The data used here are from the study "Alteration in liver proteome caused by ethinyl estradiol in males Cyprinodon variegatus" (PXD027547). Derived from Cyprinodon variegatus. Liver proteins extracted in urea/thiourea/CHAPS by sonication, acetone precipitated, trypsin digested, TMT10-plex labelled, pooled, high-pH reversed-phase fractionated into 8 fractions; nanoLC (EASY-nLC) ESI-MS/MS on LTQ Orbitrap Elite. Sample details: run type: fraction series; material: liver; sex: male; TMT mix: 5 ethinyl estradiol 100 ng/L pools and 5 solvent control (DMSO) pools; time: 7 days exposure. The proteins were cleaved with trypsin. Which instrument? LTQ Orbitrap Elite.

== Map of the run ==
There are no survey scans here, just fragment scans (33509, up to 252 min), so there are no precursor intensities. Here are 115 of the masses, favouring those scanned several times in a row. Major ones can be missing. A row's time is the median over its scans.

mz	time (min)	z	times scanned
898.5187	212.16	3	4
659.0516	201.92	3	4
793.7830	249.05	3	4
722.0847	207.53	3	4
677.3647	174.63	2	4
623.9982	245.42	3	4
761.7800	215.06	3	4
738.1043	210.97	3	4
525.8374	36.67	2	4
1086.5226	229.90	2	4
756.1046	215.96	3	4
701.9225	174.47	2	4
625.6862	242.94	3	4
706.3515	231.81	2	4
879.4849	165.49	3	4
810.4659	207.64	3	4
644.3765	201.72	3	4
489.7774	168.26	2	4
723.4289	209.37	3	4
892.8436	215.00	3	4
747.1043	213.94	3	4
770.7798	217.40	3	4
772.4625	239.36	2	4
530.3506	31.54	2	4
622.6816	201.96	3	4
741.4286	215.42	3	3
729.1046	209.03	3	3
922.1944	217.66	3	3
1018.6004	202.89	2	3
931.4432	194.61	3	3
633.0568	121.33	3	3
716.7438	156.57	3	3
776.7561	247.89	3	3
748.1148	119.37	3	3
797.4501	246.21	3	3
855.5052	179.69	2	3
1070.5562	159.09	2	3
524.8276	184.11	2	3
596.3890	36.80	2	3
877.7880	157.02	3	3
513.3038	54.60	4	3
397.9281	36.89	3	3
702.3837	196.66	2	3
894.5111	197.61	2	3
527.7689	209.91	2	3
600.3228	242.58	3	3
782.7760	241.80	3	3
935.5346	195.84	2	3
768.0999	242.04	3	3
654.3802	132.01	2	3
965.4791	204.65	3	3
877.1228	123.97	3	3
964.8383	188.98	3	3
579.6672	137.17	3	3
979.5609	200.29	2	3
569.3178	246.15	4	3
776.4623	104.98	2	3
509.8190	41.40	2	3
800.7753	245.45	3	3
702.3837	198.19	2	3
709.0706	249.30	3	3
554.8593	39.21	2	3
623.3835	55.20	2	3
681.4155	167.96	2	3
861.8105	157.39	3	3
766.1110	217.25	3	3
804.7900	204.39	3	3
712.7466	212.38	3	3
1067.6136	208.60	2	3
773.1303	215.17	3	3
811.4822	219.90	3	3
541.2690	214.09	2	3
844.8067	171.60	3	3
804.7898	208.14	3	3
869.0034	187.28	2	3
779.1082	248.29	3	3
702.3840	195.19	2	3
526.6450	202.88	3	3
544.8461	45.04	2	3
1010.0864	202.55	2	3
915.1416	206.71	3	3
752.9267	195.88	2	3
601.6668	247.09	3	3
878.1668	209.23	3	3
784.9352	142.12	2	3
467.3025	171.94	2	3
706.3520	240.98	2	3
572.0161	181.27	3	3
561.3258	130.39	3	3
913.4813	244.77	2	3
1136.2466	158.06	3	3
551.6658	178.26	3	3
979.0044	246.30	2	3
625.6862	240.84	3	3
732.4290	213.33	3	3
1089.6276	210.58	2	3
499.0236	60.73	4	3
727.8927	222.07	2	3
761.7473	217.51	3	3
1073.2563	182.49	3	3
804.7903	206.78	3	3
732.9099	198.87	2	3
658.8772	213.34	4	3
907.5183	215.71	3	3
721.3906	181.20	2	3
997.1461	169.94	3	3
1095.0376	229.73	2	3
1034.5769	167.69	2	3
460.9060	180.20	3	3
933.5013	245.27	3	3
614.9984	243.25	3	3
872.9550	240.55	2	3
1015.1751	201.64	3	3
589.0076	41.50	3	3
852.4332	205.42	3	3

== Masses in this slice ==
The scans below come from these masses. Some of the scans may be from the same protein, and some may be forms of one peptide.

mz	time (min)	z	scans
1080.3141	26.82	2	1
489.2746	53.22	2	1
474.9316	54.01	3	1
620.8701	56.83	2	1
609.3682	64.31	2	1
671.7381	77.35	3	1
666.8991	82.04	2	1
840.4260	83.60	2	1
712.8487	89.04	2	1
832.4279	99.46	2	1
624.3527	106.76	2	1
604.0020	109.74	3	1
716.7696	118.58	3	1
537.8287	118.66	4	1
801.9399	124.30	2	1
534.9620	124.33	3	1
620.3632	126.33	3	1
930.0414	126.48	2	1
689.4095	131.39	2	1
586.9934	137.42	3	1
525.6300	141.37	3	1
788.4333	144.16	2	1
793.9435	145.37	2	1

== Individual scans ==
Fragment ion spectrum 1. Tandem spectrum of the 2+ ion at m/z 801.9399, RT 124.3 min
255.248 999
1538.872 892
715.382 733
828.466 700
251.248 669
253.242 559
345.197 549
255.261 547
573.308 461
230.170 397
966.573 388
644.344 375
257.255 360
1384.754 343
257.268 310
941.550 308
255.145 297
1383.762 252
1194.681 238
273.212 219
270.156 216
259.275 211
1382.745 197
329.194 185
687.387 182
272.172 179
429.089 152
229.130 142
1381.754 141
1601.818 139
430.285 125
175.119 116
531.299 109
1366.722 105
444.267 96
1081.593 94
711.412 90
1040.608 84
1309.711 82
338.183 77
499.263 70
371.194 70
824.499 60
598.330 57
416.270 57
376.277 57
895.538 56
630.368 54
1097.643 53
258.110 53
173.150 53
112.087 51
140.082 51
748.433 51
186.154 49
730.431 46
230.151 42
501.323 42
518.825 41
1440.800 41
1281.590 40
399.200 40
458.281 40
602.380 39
Peak labels: y1 at 175.12; y2 at 272.17; b1 at 345.20; b2 at 458.28; b3 at 573.31; b4 at 644.34; b5 at 715.38; b6 at 828.47; b7 at 941.55; b9 at 1097.64; y2-17 at 255.15; y5-64 at 499.26; y6-64 at 598.33; y7-64 at 711.41; y8-64 at 824.50; y9-64 at 895.54; y10-64 at 966.57; y11-64 at 1081.59; y12-64 at 1194.68; a2 at 430.29; a5 at 687.39; int DAA at 258.11; int IDAA at 371.19; immonium R-17 at 112.09; intact tag at 230.17
Best match: [+229.1629]-DIDAAILVGSM[+15.9949]PR
Probability correct: 0.99
Not ruled out: none found

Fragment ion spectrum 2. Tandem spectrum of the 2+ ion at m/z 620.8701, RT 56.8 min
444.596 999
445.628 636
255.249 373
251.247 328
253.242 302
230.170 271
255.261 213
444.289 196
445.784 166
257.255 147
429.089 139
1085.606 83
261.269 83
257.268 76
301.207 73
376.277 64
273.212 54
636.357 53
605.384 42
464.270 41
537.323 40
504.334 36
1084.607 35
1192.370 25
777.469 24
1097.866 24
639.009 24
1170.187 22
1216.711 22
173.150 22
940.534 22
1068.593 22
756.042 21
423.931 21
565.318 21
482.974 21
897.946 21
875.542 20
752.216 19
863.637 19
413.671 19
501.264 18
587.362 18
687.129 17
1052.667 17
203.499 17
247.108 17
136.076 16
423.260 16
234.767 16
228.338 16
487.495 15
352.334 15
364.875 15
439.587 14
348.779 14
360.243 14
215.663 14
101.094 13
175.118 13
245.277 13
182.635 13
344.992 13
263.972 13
Peak labels: y1 at 376.28; y2 at 504.33; y3 at 605.38; y5 at 777.47; y6 at 940.53; b1 at 301.21; b2 at 464.27; b3 at 565.32; b4 at 636.36; a1 at 273.21; a3 at 537.32; immonium Y at 136.08; intact tag at 230.17
Best match: [+229.1629]-AYTATQK[+229.1629]
Probability correct: 0.75
Not ruled out: none found

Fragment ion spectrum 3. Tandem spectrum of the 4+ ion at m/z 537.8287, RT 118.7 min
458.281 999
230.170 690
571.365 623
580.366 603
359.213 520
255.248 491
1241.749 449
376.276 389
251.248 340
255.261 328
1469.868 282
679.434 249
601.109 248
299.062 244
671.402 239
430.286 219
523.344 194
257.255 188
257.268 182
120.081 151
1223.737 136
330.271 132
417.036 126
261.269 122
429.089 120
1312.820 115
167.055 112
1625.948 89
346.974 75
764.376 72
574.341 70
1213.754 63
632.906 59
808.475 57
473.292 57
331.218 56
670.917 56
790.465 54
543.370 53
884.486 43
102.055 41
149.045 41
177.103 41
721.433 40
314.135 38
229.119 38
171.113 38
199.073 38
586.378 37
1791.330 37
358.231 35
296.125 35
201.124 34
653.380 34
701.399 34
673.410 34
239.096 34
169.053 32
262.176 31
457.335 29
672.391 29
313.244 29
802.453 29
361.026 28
Peak labels: y1 at 376.28; y2 at 523.34; y2(2+) at 262.18; y3 at 580.37; y4 at 679.43; y5 at 808.48; y7(2+) at 632.91; b1 at 359.21; b2 at 458.28; b3 at 571.37; b6 at 884.49; b7 at 1241.75; b8(2+) at 670.92; b9 at 1469.87; b11 at 1625.95; y5-18 at 790.47; b7-18 at 1223.74; a1 at 331.22; a2 at 430.29; a3 at 543.37; a7 at 1213.75; int VE-28 at 201.12; int VE at 229.12; int PTD-18 at 296.13; int PTD at 314.14; int K[+229.1629]V at 457.34; int DK[+229.1629] at 473.29; int TDK[+229.1629] at 574.34; int K[+229.1629]VE at 586.38; int TDK[+229.1629]V at 673.41; int DK[+229.1629]VE at 701.40; immonium E at 102.06; immonium F at 120.08; intact tag at 230.17
Best match: [+229.1629]-EVIPTDK[+229.1629]VEVGFK[+229.1629]
Probability correct: 0.99
Not ruled out: none found

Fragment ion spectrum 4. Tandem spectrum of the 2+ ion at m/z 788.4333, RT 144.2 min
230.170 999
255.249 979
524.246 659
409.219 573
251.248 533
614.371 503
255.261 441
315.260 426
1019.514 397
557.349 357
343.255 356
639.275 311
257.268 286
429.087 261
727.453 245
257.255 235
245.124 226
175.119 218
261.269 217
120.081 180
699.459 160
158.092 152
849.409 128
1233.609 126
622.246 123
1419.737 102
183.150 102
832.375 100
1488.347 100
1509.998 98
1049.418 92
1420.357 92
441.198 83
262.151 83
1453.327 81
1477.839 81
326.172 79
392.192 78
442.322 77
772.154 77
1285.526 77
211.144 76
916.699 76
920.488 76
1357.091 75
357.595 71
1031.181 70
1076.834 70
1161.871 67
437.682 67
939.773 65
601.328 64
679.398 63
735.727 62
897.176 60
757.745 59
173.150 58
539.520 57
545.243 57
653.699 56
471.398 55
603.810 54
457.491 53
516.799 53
Peak labels: y1 at 175.12; y2 at 262.15; y3 at 409.22; y4 at 524.25; y5 at 639.28; y7 at 849.41; y9 at 1019.51; y11 at 1233.61; b1 at 343.26; b2 at 442.32; b3 at 557.35; b4 at 614.37; b5 at 727.45; y1-17 at 158.09; y2-17 at 245.12; y3-17 at 392.19; y5-17 at 622.25; a1 at 315.26; a5 at 699.46; int LP-28 at 183.15; int LP at 211.14; int PIN[+0.9840] at 326.17; int PIN[+0.9840]D at 441.20; immonium F at 120.08; intact tag at 230.17
Best match: [+229.1629]-IVDGLPIN[+0.9840]DFSR
Probability correct: 0.99
Not ruled out: none found

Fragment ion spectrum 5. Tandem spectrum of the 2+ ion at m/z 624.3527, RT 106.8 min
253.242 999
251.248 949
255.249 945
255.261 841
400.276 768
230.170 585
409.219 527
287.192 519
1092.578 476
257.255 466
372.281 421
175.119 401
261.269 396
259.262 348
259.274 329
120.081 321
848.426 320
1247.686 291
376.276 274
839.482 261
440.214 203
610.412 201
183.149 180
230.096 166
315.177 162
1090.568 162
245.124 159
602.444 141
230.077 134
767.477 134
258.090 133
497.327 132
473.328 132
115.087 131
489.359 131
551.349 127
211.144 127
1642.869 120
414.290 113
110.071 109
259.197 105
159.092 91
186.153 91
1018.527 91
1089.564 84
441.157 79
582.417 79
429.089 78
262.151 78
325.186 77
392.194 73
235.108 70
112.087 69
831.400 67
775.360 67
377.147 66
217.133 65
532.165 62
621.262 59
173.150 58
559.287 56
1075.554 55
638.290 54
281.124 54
Compared with scan 4, the neutral mass is about 328.16 Da lighter. Shared peaks include that scan's y1, y2 and y3.
Peak labels: y1 at 175.12; y2 at 262.15; y3 at 409.22; y5 at 638.29; y7 at 848.43; b1 at 287.19; b2 at 400.28; b3 at 497.33; b4 at 610.41; b6 at 839.48; y2-17 at 245.12; y3-17 at 392.19; y5-17 at 621.26; y7-17 at 831.40; a1 at 259.20; a2 at 372.28; a4 at 582.42; int PIN at 325.19; int NDF at 377.15; int PIND at 440.21; immonium R-17 at 112.09; immonium F at 120.08; intact tag at 230.17
Best match: [+229.1629]-GLPINDFSR
Probability correct: 0.99
Not ruled out: none found

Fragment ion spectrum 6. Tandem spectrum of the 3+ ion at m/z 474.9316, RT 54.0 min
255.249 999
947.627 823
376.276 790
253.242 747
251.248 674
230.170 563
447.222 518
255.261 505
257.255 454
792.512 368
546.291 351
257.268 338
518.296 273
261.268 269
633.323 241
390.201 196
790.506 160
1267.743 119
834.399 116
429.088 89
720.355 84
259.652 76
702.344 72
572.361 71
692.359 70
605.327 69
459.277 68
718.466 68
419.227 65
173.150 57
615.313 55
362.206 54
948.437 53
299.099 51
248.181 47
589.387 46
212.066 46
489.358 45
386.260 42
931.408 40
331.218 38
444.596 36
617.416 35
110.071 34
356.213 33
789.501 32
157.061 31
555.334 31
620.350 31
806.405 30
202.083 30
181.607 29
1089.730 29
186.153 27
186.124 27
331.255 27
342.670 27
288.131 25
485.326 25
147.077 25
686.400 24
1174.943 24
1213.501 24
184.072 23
Peak labels: y1 at 376.28; y3 at 589.39; b1 at 390.20; b2 at 447.22; b3 at 546.29; b4 at 633.32; b5 at 720.36; b6 at 834.40; b7 at 948.44; y3-17 at 572.36; y4-17 at 686.40; b4-18 at 615.31; b5-18 at 702.34; b7-17 at 931.41; a1 at 362.21; a2 at 419.23; a3 at 518.30; a4 at 605.33; a5 at 692.36; a6 at 806.41; intact tag at 230.17
Best match: [+229.1629]-C[+57.0215]GVSSNNVK[+229.1629]
Probability correct: 0.99
Not ruled out: none found

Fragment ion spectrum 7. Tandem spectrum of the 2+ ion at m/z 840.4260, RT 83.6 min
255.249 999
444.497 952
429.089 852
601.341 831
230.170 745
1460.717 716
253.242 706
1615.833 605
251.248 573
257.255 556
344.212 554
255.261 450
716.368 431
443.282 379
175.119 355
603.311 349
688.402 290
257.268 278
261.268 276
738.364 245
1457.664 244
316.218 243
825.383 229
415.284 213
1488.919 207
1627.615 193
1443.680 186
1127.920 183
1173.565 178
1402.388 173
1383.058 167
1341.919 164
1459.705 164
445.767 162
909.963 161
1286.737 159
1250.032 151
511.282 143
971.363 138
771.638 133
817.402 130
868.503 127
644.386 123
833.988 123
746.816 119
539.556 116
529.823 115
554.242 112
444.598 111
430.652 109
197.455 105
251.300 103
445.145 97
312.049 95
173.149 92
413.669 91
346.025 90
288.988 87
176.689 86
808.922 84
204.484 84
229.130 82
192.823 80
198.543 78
Peak labels: y1 at 175.12; y5 at 601.34; y6 at 716.37; b1 at 344.21; b2 at 443.28; b3 at 603.31; y2-17 at 229.13; y10-64 at 1173.57; a1 at 316.22; a2 at 415.28; intact tag at 230.17
Best match: [+229.1629]-NVC[+57.0215]LM[+15.9949]TDQNLAR
Probability correct: 0.99
Not ruled out: none found

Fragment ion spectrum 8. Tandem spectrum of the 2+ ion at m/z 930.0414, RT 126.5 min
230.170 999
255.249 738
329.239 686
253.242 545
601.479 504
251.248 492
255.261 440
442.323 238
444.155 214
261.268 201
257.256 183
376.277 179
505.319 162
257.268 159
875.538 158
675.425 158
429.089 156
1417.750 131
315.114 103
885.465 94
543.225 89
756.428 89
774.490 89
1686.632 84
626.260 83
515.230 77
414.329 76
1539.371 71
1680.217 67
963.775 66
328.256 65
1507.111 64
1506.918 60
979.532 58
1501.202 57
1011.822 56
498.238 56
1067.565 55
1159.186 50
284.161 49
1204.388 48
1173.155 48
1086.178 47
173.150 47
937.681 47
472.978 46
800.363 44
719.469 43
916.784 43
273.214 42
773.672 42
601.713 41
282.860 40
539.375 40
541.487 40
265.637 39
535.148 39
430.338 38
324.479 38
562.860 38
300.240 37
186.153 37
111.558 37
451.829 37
Peak labels: y1 at 376.28; y2 at 505.32; y4 at 675.43; y5 at 774.49; y6 at 875.54; y11 at 1417.75; b1 at 329.24; b2 at 442.32; b3 at 539.38; b5 at 756.43; b6 at 885.47; b8-18 at 1067.57; a2 at 414.33; int PGC[+57.0215] at 315.11; int PGC[+57.0215]E at 444.16; int PGC[+57.0215]EV at 543.23; intact tag at 230.17
Best match: [+229.1629]-VLPGC[+57.0215]EVTVGIEK[+229.1629]
Probability correct: 0.99
Not ruled out: none found

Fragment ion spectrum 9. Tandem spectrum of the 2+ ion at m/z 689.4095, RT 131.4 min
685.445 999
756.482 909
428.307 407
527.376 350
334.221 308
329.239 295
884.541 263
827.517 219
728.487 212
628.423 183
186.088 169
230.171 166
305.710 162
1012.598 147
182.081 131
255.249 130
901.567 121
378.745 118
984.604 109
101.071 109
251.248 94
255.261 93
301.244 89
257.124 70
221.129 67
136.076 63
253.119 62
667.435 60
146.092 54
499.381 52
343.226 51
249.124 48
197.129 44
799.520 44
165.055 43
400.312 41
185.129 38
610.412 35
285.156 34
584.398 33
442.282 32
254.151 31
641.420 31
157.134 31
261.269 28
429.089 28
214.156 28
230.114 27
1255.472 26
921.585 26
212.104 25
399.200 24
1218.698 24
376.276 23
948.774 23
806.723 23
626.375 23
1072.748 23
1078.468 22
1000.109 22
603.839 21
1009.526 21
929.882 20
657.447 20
Peak labels: y1 at 182.08; y2 at 253.12; b1 at 329.24; b2 at 428.31; b3 at 527.38; b4 at 628.42; b5 at 685.45; b6 at 756.48; b7 at 827.52; b8 at 884.54; b9 at 1012.60; b4-18 at 610.41; b5-18 at 667.44; a1 at 301.24; a2 at 400.31; a3 at 499.38; a5 at 657.45; a6 at 728.49; a7 at 799.52; a9 at 984.60; int IA-28 at 157.13; int IA at 185.13; int GQ at 186.09; int TGA-18 at 212.10; int TGA at 230.11; int AGQ at 257.12; immonium Q at 101.07; immonium Y at 136.08; intact tag at 230.17
Best match: [+229.1629]-VVVTGAAGQIAY
Probability correct: 0.90
Not ruled out: none found

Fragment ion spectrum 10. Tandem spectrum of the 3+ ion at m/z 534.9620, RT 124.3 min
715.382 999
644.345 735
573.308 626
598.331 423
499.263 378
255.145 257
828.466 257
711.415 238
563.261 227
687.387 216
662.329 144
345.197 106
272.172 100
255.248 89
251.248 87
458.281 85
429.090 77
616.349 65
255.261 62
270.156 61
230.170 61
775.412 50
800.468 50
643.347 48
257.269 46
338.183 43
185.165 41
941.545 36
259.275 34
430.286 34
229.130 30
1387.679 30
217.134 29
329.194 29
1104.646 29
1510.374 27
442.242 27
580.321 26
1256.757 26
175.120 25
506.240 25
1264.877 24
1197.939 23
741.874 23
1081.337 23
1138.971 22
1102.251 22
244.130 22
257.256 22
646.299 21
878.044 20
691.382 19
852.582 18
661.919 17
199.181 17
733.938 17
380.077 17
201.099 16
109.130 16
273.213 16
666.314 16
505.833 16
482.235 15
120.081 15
The same neutral mass as scan 1, at another charge and at about the same time. The peaks in common include that scan's b2, b3, b4, b5, b6, b7, y1 and y2.
Peak labels: y1 at 175.12; y2 at 272.17; y4 at 506.24; y5 at 563.26; y6 at 662.33; y7 at 775.41; b1 at 345.20; b2 at 458.28; b3 at 573.31; b4 at 644.35; b5 at 715.38; b6 at 828.47; b7 at 941.55; y2-17 at 255.15; y4-64 at 442.24; y5-64 at 499.26; y6-64 at 598.33; y7-64 at 711.42; a2 at 430.29; a4 at 616.35; a5 at 687.39; a6 at 800.47; int VGS at 244.13; intact tag at 230.17
Best match: [+229.1629]-DIDAAILVGSM[+15.9949]PR
Probability correct: 0.99
Not ruled out: none found

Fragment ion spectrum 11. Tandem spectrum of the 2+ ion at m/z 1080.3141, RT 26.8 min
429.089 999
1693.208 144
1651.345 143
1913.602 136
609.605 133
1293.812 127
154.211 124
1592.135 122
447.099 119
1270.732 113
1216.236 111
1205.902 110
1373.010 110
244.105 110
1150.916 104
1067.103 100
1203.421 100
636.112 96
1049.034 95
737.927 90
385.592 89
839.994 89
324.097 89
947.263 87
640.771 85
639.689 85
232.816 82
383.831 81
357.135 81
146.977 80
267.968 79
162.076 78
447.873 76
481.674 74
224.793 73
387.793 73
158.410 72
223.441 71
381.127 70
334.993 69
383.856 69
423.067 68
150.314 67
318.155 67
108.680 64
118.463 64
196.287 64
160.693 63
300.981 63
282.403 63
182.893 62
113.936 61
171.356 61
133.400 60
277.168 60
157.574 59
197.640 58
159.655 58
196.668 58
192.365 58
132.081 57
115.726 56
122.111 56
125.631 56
Peak labels: no ion series assigned
Best match: no peptide assigned

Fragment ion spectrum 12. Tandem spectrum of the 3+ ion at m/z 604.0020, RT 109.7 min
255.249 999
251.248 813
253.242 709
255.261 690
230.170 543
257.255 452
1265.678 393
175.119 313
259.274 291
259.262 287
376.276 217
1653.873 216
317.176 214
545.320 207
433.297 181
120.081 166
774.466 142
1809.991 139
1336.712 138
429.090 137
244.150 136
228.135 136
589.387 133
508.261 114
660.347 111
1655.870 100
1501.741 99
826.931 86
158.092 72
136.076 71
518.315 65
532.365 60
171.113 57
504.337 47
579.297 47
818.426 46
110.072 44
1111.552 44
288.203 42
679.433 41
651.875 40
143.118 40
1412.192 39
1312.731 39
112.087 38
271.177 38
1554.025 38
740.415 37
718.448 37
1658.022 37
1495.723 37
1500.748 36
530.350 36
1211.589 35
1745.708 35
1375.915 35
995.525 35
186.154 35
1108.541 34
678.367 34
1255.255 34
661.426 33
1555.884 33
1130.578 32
Peak labels: y1 at 175.12; y2 at 288.20; y4 at 545.32; y5 at 660.35; y9(2+) at 651.88; b2 at 508.26; b3 at 579.30; b4 at 678.37; b5(2+) at 518.32; b7 at 1265.68; b8 at 1336.71; y1-17 at 158.09; y2-17 at 271.18; p at 1809.99; immonium R-17 at 112.09; immonium Y at 136.08; intact tag at 230.17
Best match: [+229.1629]-YDAVK[+229.1629]DDAWLR
Probability correct: 0.99
Not ruled out: none found

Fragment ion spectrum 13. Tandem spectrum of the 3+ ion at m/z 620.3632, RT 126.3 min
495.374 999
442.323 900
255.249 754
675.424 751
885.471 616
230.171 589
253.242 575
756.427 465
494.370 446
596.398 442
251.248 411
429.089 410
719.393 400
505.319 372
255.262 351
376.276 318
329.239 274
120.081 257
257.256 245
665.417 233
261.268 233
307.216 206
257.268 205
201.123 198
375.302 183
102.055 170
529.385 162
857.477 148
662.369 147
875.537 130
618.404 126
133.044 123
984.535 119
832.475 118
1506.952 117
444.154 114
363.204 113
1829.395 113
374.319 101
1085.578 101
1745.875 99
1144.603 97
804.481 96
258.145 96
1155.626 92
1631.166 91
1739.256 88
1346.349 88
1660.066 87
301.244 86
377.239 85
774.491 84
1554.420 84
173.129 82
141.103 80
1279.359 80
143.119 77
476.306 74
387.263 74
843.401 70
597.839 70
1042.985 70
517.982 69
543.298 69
The same neutral mass as scan 8, in a different charge state and at about the same time. Shared peaks include that scan's b2, b5, b6, y1, y2, y4, y5 and y6.
Peak labels: y1 at 376.28; y2 at 505.32; y3 at 618.40; y4 at 675.42; y5 at 774.49; y6 at 875.54; b1 at 329.24; b2 at 442.32; b4 at 596.40; b5 at 756.43; b6 at 885.47; b7 at 984.54; b8 at 1085.58; a1 at 301.24; a6 at 857.48; int TVG at 258.15; int PGC[+57.0215]E at 444.15; immonium E at 102.06; immonium C(cam) at 133.04; intact tag at 230.17
Best match: [+229.1629]-VLPGC[+57.0215]EVTVGIEK[+229.1629]
Probability correct: 0.99
Not ruled out: none found

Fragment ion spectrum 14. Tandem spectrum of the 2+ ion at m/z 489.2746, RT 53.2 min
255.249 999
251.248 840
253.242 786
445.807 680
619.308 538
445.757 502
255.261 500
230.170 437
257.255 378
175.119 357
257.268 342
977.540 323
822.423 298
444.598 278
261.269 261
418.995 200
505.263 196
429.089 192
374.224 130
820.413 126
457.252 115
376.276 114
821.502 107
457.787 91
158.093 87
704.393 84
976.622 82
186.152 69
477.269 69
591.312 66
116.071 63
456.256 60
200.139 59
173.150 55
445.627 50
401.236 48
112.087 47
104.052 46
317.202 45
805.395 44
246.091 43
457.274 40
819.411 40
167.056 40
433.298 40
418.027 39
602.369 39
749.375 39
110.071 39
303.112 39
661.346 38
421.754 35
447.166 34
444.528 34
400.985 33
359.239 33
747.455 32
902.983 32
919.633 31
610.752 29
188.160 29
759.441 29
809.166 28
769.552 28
Peak labels: y1 at 175.12; y3 at 359.24; y6 at 661.35; b1 at 317.20; b2 at 374.22; b3 at 505.26; b4 at 619.31; y1-17 at 158.09; y4-17 at 456.26; a3 at 477.27; a4 at 591.31; p at 977.54; immonium M at 104.05; immonium R-17 at 112.09; intact tag at 230.17
Best match: [+229.1629]-SGMNIAR
Probability correct: 0.85
Not ruled out: none found

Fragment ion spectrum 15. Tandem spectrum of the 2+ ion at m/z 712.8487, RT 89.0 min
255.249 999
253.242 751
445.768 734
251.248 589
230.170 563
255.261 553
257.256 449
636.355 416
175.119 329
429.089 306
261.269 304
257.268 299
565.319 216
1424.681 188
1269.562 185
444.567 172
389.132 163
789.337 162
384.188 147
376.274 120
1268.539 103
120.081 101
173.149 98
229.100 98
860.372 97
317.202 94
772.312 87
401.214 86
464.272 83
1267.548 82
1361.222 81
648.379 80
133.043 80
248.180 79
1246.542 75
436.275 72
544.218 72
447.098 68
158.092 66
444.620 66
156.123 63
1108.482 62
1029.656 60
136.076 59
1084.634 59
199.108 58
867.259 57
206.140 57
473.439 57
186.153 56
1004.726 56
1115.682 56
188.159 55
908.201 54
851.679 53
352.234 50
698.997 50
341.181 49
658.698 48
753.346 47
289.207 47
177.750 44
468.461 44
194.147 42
Peak labels: y1 at 175.12; y3 at 401.21; y6 at 789.34; y7 at 860.37; y9 at 1108.48; b1 at 317.20; b2 at 464.27; b3 at 565.32; b4 at 636.36; y1-17 at 158.09; y3-17 at 384.19; y4-17 at 544.22; y6-17 at 772.31; a1 at 289.21; a2 at 436.28; p at 1424.68; int PMC[+57.0215] at 389.13; immonium F at 120.08; immonium C(cam) at 133.04; intact tag at 230.17
Best match: [+229.1629]-SFTAPMC[+57.0215]PER
Probability correct: 0.99
Not ruled out: none found

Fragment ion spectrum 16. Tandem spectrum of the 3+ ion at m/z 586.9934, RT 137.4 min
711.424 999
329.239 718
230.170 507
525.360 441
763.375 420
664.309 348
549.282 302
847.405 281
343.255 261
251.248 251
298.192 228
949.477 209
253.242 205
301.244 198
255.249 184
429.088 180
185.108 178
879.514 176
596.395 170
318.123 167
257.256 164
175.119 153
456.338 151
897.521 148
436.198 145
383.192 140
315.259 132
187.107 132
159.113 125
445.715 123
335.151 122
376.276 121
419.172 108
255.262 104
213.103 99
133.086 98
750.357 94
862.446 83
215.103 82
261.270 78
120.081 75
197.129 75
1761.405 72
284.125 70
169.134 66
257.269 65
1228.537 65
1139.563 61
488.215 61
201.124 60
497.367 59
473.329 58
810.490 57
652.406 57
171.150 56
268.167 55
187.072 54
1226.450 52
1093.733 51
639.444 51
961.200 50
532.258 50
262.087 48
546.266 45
Peak labels: y1 at 175.12; y2 at 335.15; y3 at 436.20; y4 at 549.28; y5 at 664.31; y6 at 763.38; y7 at 862.45; y8 at 949.48; b1 at 329.24; b3 at 525.36; b4 at 596.40; b5 at 711.42; b6 at 810.49; b7 at 897.52; y2-17 at 318.12; y3-17 at 419.17; y4-17 at 532.26; b7-18 at 879.51; a1 at 301.24; a3 at 497.37; int VS-28 at 159.11; int PV-28 at 169.13; int AD at 187.07; int VS at 187.11; int PV at 197.13; int DV at 215.10; int TC[+57.0215] at 262.09; int PVA at 268.17; int PVAD at 383.19; intact tag at 230.17
Best match: [+229.1629]-VPVADVSVVDLTC[+57.0215]R
Probability correct: 0.99
Not ruled out: none found

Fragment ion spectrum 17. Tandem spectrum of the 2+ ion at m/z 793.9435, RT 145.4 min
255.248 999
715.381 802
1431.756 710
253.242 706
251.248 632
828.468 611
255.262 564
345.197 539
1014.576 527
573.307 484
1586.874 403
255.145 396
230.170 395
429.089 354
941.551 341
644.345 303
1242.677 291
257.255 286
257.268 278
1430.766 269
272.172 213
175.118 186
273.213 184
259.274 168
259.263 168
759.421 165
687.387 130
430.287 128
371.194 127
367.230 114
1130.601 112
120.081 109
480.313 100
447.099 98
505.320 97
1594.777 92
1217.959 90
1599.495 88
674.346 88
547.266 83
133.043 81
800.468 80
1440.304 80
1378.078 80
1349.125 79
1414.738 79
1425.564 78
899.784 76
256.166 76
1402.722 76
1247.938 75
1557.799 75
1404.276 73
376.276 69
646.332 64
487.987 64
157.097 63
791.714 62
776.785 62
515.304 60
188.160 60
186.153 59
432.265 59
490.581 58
Against scan 10, this peptide measures about 15.99 Da lighter. Shared peaks include scan 10's b1, b3, b4, b5, b6, b7, y1 and y2. Moved by the same mass: that scan's y5 to 547.27, y6 to 646.33, y7 to 759.42.
Peak labels: y1 at 175.12; y2 at 272.17; y5 at 547.27; y6 at 646.33; y7 at 759.42; y10 at 1014.58; y12 at 1242.68; b1 at 345.20; b3 at 573.31; b4 at 644.35; b5 at 715.38; b6 at 828.47; b7 at 941.55; y2-17 at 255.15; a2 at 430.29; a5 at 687.39; a6 at 800.47; p at 1586.87; int AAI at 256.17; int IDAA at 371.19; intact tag at 230.17
Best match: [+229.1629]-DIDAAILVGSMPR
Probability correct: 0.99
Not ruled out: none found

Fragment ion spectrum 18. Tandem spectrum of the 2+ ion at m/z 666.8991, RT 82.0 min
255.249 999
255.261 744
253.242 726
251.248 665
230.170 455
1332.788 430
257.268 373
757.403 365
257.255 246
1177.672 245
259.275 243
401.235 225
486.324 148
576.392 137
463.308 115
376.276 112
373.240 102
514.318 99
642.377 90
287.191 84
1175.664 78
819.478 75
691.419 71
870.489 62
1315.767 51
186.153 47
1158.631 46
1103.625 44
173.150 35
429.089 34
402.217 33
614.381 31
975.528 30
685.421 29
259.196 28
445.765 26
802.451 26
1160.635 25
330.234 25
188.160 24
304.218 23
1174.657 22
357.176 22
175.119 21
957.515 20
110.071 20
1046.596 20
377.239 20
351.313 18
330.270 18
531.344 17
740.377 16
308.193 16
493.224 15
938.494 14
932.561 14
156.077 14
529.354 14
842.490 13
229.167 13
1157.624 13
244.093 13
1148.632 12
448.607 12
Peak labels: y1 at 376.28; y2 at 463.31; y3 at 576.39; y4 at 691.42; y5 at 819.48; y6 at 932.56; y7 at 1046.60; b1 at 287.19; b2 at 401.24; b3 at 514.32; b4 at 642.38; b5 at 757.40; b6 at 870.49; b7 at 957.52; y5-17 at 802.45; b5-17 at 740.38; a1 at 259.20; a2 at 373.24; a3 at 486.32; a4 at 614.38; a6 at 842.49; p at 1332.79; int IQD at 357.18; intact tag at 230.17
Best match: [+229.1629]-GNIQDLSK[+229.1629]
Probability correct: 0.99
Not ruled out: none found

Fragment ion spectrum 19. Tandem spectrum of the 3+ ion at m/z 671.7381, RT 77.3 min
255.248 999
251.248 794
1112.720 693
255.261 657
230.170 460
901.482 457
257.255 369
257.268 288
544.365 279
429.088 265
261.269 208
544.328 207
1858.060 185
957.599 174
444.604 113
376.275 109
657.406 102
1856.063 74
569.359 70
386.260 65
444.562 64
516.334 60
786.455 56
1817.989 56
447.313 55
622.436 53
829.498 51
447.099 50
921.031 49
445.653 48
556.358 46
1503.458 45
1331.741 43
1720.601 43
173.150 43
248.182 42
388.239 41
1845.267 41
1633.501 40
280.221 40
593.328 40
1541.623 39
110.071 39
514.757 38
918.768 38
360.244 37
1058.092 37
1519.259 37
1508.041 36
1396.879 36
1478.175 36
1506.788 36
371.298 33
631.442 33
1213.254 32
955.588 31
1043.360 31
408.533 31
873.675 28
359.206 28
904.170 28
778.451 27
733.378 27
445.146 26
Peak labels: y1 at 376.28; y2 at 447.31; y3 at 544.37; y6 at 1112.72; b2 at 388.24; b4 at 544.33; b6 at 786.46; b7 at 901.48; a2 at 360.24; a4 at 516.33; int PK[+229.1629]N at 569.36; intact tag at 230.17
Best match: [+229.1629]-GTGVIEDPK[+229.1629]NPAK[+229.1629]
Probability correct: 0.99
Not ruled out: none found

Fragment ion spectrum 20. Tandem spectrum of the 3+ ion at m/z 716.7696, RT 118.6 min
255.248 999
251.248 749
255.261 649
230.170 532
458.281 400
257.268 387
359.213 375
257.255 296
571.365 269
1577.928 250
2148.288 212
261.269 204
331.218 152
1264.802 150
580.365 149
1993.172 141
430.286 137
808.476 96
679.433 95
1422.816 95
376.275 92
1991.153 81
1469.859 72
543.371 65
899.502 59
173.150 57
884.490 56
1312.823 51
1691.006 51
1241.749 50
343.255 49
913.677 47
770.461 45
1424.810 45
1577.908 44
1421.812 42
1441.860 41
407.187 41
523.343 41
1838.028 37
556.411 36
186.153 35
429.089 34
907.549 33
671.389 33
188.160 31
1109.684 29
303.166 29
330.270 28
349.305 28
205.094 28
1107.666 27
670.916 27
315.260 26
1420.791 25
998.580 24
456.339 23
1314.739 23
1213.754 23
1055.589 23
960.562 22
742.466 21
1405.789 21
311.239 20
The same neutral mass as scan 3, at another charge and at about the same time. The peaks in common include that scan's b7, b8(2+), b9, y1, y2, y3, y4 and y5.
Peak labels: y1 at 376.28; y2 at 523.34; y3 at 580.37; y4 at 679.43; y5 at 808.48; y6 at 907.55; y7 at 1264.80; y10 at 1577.93; y11 at 1691.01; b1 at 359.21; b2 at 458.28; b3 at 571.37; b6 at 884.49; b7 at 1241.75; b8(2+) at 670.92; b9 at 1469.86; a1 at 331.22; a2 at 430.29; a3 at 543.37; a7 at 1213.75; a9 at 1441.86; p at 2148.29; int PTDK[+229.1629] at 671.39; int PTDK[+229.1629]V at 770.46; int PTDK[+229.1629]VE at 899.50; intact tag at 230.17
Best match: [+229.1629]-EVIPTDK[+229.1629]VEVGFK[+229.1629]
Probability correct: 0.99
Not ruled out: none found

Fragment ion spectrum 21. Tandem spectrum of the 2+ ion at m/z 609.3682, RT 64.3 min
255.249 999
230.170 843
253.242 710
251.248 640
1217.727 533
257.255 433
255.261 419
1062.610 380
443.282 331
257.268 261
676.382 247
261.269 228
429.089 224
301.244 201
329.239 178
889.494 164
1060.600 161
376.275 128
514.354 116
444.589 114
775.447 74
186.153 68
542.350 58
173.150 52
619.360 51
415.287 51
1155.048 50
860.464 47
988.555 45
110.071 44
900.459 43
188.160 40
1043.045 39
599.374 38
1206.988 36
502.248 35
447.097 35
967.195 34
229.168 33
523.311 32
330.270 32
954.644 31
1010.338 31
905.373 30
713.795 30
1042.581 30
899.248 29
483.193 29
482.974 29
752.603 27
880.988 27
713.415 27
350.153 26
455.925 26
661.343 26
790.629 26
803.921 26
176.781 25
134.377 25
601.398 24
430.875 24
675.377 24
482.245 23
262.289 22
Peak labels: y1 at 376.28; y4 at 619.36; y5 at 676.38; y6 at 775.45; y7 at 889.49; b1 at 329.24; b2 at 443.28; b3 at 542.35; b4 at 599.37; b6 at 713.42; a1 at 301.24; a2 at 415.29; a3 at 514.35; p at 1217.73; intact tag at 230.17
Best match: [+229.1629]-VNVGGGEK[+229.1629]
Probability correct: 0.99
Not ruled out: none found

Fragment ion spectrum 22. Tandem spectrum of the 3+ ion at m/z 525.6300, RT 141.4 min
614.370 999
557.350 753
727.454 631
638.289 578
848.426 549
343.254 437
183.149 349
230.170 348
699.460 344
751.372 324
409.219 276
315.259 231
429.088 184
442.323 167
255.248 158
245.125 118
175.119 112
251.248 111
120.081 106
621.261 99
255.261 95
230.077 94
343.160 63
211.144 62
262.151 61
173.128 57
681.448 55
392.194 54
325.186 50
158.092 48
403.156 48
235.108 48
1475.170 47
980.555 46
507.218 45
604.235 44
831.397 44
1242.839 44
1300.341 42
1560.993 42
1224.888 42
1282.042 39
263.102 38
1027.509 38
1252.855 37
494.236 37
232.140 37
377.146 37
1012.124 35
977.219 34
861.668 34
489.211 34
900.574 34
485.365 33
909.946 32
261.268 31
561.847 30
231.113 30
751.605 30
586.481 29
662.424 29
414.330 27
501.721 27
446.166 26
Relative to scan 4, the neutral mass is about 0.98 Da lighter. Shared peaks include scan 4's b1, b2, b3, b4, b5, y1, y2 and y3. Shifted by that mass: that scan's y5 to 638.29, y7 to 848.43.
Peak labels: y1 at 175.12; y2 at 262.15; y3 at 409.22; y5 at 638.29; y6 at 751.37; y7 at 848.43; b1 at 343.25; b2 at 442.32; b3 at 557.35; b4 at 614.37; b5 at 727.45; y1-17 at 158.09; y2-17 at 245.13; y3-17 at 392.19; y4-17 at 507.22; y5-17 at 621.26; y7-17 at 831.40; a1 at 315.26; a2 at 414.33; a5 at 699.46; int LP-28 at 183.15; int LP at 211.14; int ND at 230.08; int FS at 235.11; int DF at 263.10; int PIN at 325.19; int IND at 343.16; int NDF at 377.15; immonium F at 120.08; intact tag at 230.17
Best match: [+229.1629]-IVDGLPINDFSR
Probability correct: 0.99
Not ruled out: none found

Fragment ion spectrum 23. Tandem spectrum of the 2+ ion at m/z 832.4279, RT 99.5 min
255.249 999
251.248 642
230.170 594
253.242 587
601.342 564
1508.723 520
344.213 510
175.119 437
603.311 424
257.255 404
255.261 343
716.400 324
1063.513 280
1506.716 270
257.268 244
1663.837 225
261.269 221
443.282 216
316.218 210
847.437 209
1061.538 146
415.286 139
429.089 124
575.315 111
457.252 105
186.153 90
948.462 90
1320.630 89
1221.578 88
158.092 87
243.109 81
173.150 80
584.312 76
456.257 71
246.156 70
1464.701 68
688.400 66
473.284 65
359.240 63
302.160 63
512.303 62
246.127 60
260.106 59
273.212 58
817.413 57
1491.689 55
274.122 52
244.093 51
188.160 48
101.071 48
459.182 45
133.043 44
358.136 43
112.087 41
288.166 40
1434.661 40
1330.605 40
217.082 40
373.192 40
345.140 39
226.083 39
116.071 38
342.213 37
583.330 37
Against scan 7, this peptide measures about 16.00 Da lighter. Shared peaks include scan 7's b1, b2, b3, y1 and y5.
Peak labels: y1 at 175.12; y2 at 246.16; y3 at 359.24; y4 at 473.28; y5 at 601.34; y7 at 817.41; y8 at 948.46; y9 at 1061.54; y10 at 1221.58; y11 at 1320.63; b1 at 344.21; b2 at 443.28; b3 at 603.31; b4 at 716.40; b5 at 847.44; b7 at 1063.51; y1-17 at 158.09; y3-17 at 342.21; y4-17 at 456.26; y5-17 at 584.31; a1 at 316.22; a2 at 415.29; a3 at 575.32; a4 at 688.40; p at 1663.84; int TDQ at 345.14; int DQN at 358.14; int VC[+57.0215]L at 373.19; int TDQN at 459.18; immonium Q at 101.07; immonium R-17 at 112.09; immonium C(cam) at 133.04; intact tag at 230.17
Best match: [+229.1629]-NVC[+57.0215]LMTDQNLAR
Probability correct: 0.99
Not ruled out: none found

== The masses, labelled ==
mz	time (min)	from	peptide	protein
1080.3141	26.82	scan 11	no label	-
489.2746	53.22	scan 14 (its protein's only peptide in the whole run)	[+229.1629]-SGMNIAR	Pyruvate kinase (A0A3Q2DAL9) (rests on one peptide)
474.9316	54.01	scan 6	[+229.1629]-C[+57.0215]GVSSNNVK[+229.1629]	Malate dehydrogenase (A0A3Q2D570)
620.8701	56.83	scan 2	[+229.1629]-AYTATQK[+229.1629] (uncertain)	Glyceraldehyde-3-phosphate dehydrogenase (A0A3Q2CDY5), if the peptide is right
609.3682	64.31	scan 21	[+229.1629]-VNVGGGEK[+229.1629]	Malate dehydrogenase (A0A3Q2D570)
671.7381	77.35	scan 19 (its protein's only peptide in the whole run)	[+229.1629]-GTGVIEDPK[+229.1629]NPAK[+229.1629]	Apolipoprotein D (A0A3Q2E7T3) (rests on one peptide)
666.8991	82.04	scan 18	[+229.1629]-GNIQDLSK[+229.1629]	Zgc:162944 (A0A3Q2GQL0)
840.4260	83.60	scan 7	[+229.1629]-NVC[+57.0215]LM[+15.9949]TDQNLAR	Hydroxyacid-oxoacid transhydrogenase, mitochondrial (A0A3Q2EES6)
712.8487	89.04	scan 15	[+229.1629]-SFTAPMC[+57.0215]PER	Hydroxyacid-oxoacid transhydrogenase, mitochondrial (A0A3Q2EES6)
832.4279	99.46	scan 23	[+229.1629]-NVC[+57.0215]LMTDQNLAR	Hydroxyacid-oxoacid transhydrogenase, mitochondrial (A0A3Q2EES6)
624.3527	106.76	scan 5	[+229.1629]-GLPINDFSR	Malate dehydrogenase (A0A3Q2D570)
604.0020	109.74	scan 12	[+229.1629]-YDAVK[+229.1629]DDAWLR	Malate dehydrogenase (A0A3Q2D570)
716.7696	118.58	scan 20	[+229.1629]-EVIPTDK[+229.1629]VEVGFK[+229.1629]	Malate dehydrogenase (A0A3Q2D570)
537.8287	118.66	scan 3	[+229.1629]-EVIPTDK[+229.1629]VEVGFK[+229.1629]	Malate dehydrogenase (A0A3Q2D570)
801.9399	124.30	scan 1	[+229.1629]-DIDAAILVGSM[+15.9949]PR	Malate dehydrogenase (A0A3Q2D570)
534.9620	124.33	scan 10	[+229.1629]-DIDAAILVGSM[+15.9949]PR	Malate dehydrogenase (A0A3Q2D570)
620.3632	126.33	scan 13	[+229.1629]-VLPGC[+57.0215]EVTVGIEK[+229.1629]	Zgc:162944 (A0A3Q2GQL0)
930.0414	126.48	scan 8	[+229.1629]-VLPGC[+57.0215]EVTVGIEK[+229.1629]	Zgc:162944 (A0A3Q2GQL0)
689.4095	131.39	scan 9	[+229.1629]-VVVTGAAGQIAY	Malate dehydrogenase (A0A3Q2D570)
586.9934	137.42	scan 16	[+229.1629]-VPVADVSVVDLTC[+57.0215]R	Glyceraldehyde-3-phosphate dehydrogenase (A0A3Q2CDY5)
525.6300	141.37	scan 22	[+229.1629]-IVDGLPINDFSR	Malate dehydrogenase (A0A3Q2D570)
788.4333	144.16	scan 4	[+229.1629]-IVDGLPIN[+0.9840]DFSR	Malate dehydrogenase (A0A3Q2D570)
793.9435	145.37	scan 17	[+229.1629]-DIDAAILVGSMPR	Malate dehydrogenase (A0A3Q2D570)

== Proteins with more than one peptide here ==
- Scans 1, 3, 4, 5, 6, 9, 10, 12, 17, 20, 21 and 22: 8 peptides of Malate dehydrogenase (A0A3Q2D570). These scans cover residues 24-35, 84-109, 188-196, 217-224, 227-237 and 316-327 of its 350 residues.
- Scans 7, 15 and 23: 2 peptides of Hydroxyacid-oxoacid transhydrogenase, mitochondrial (A0A3Q2EES6). These scans cover residues 27-38 and 322-331 of its 419 residues.
- Scans 8, 13 and 18: 2 peptides of Zgc:162944 (A0A3Q2GQL0). These scans cover residues 104-111 and 175-187 of its 254 residues.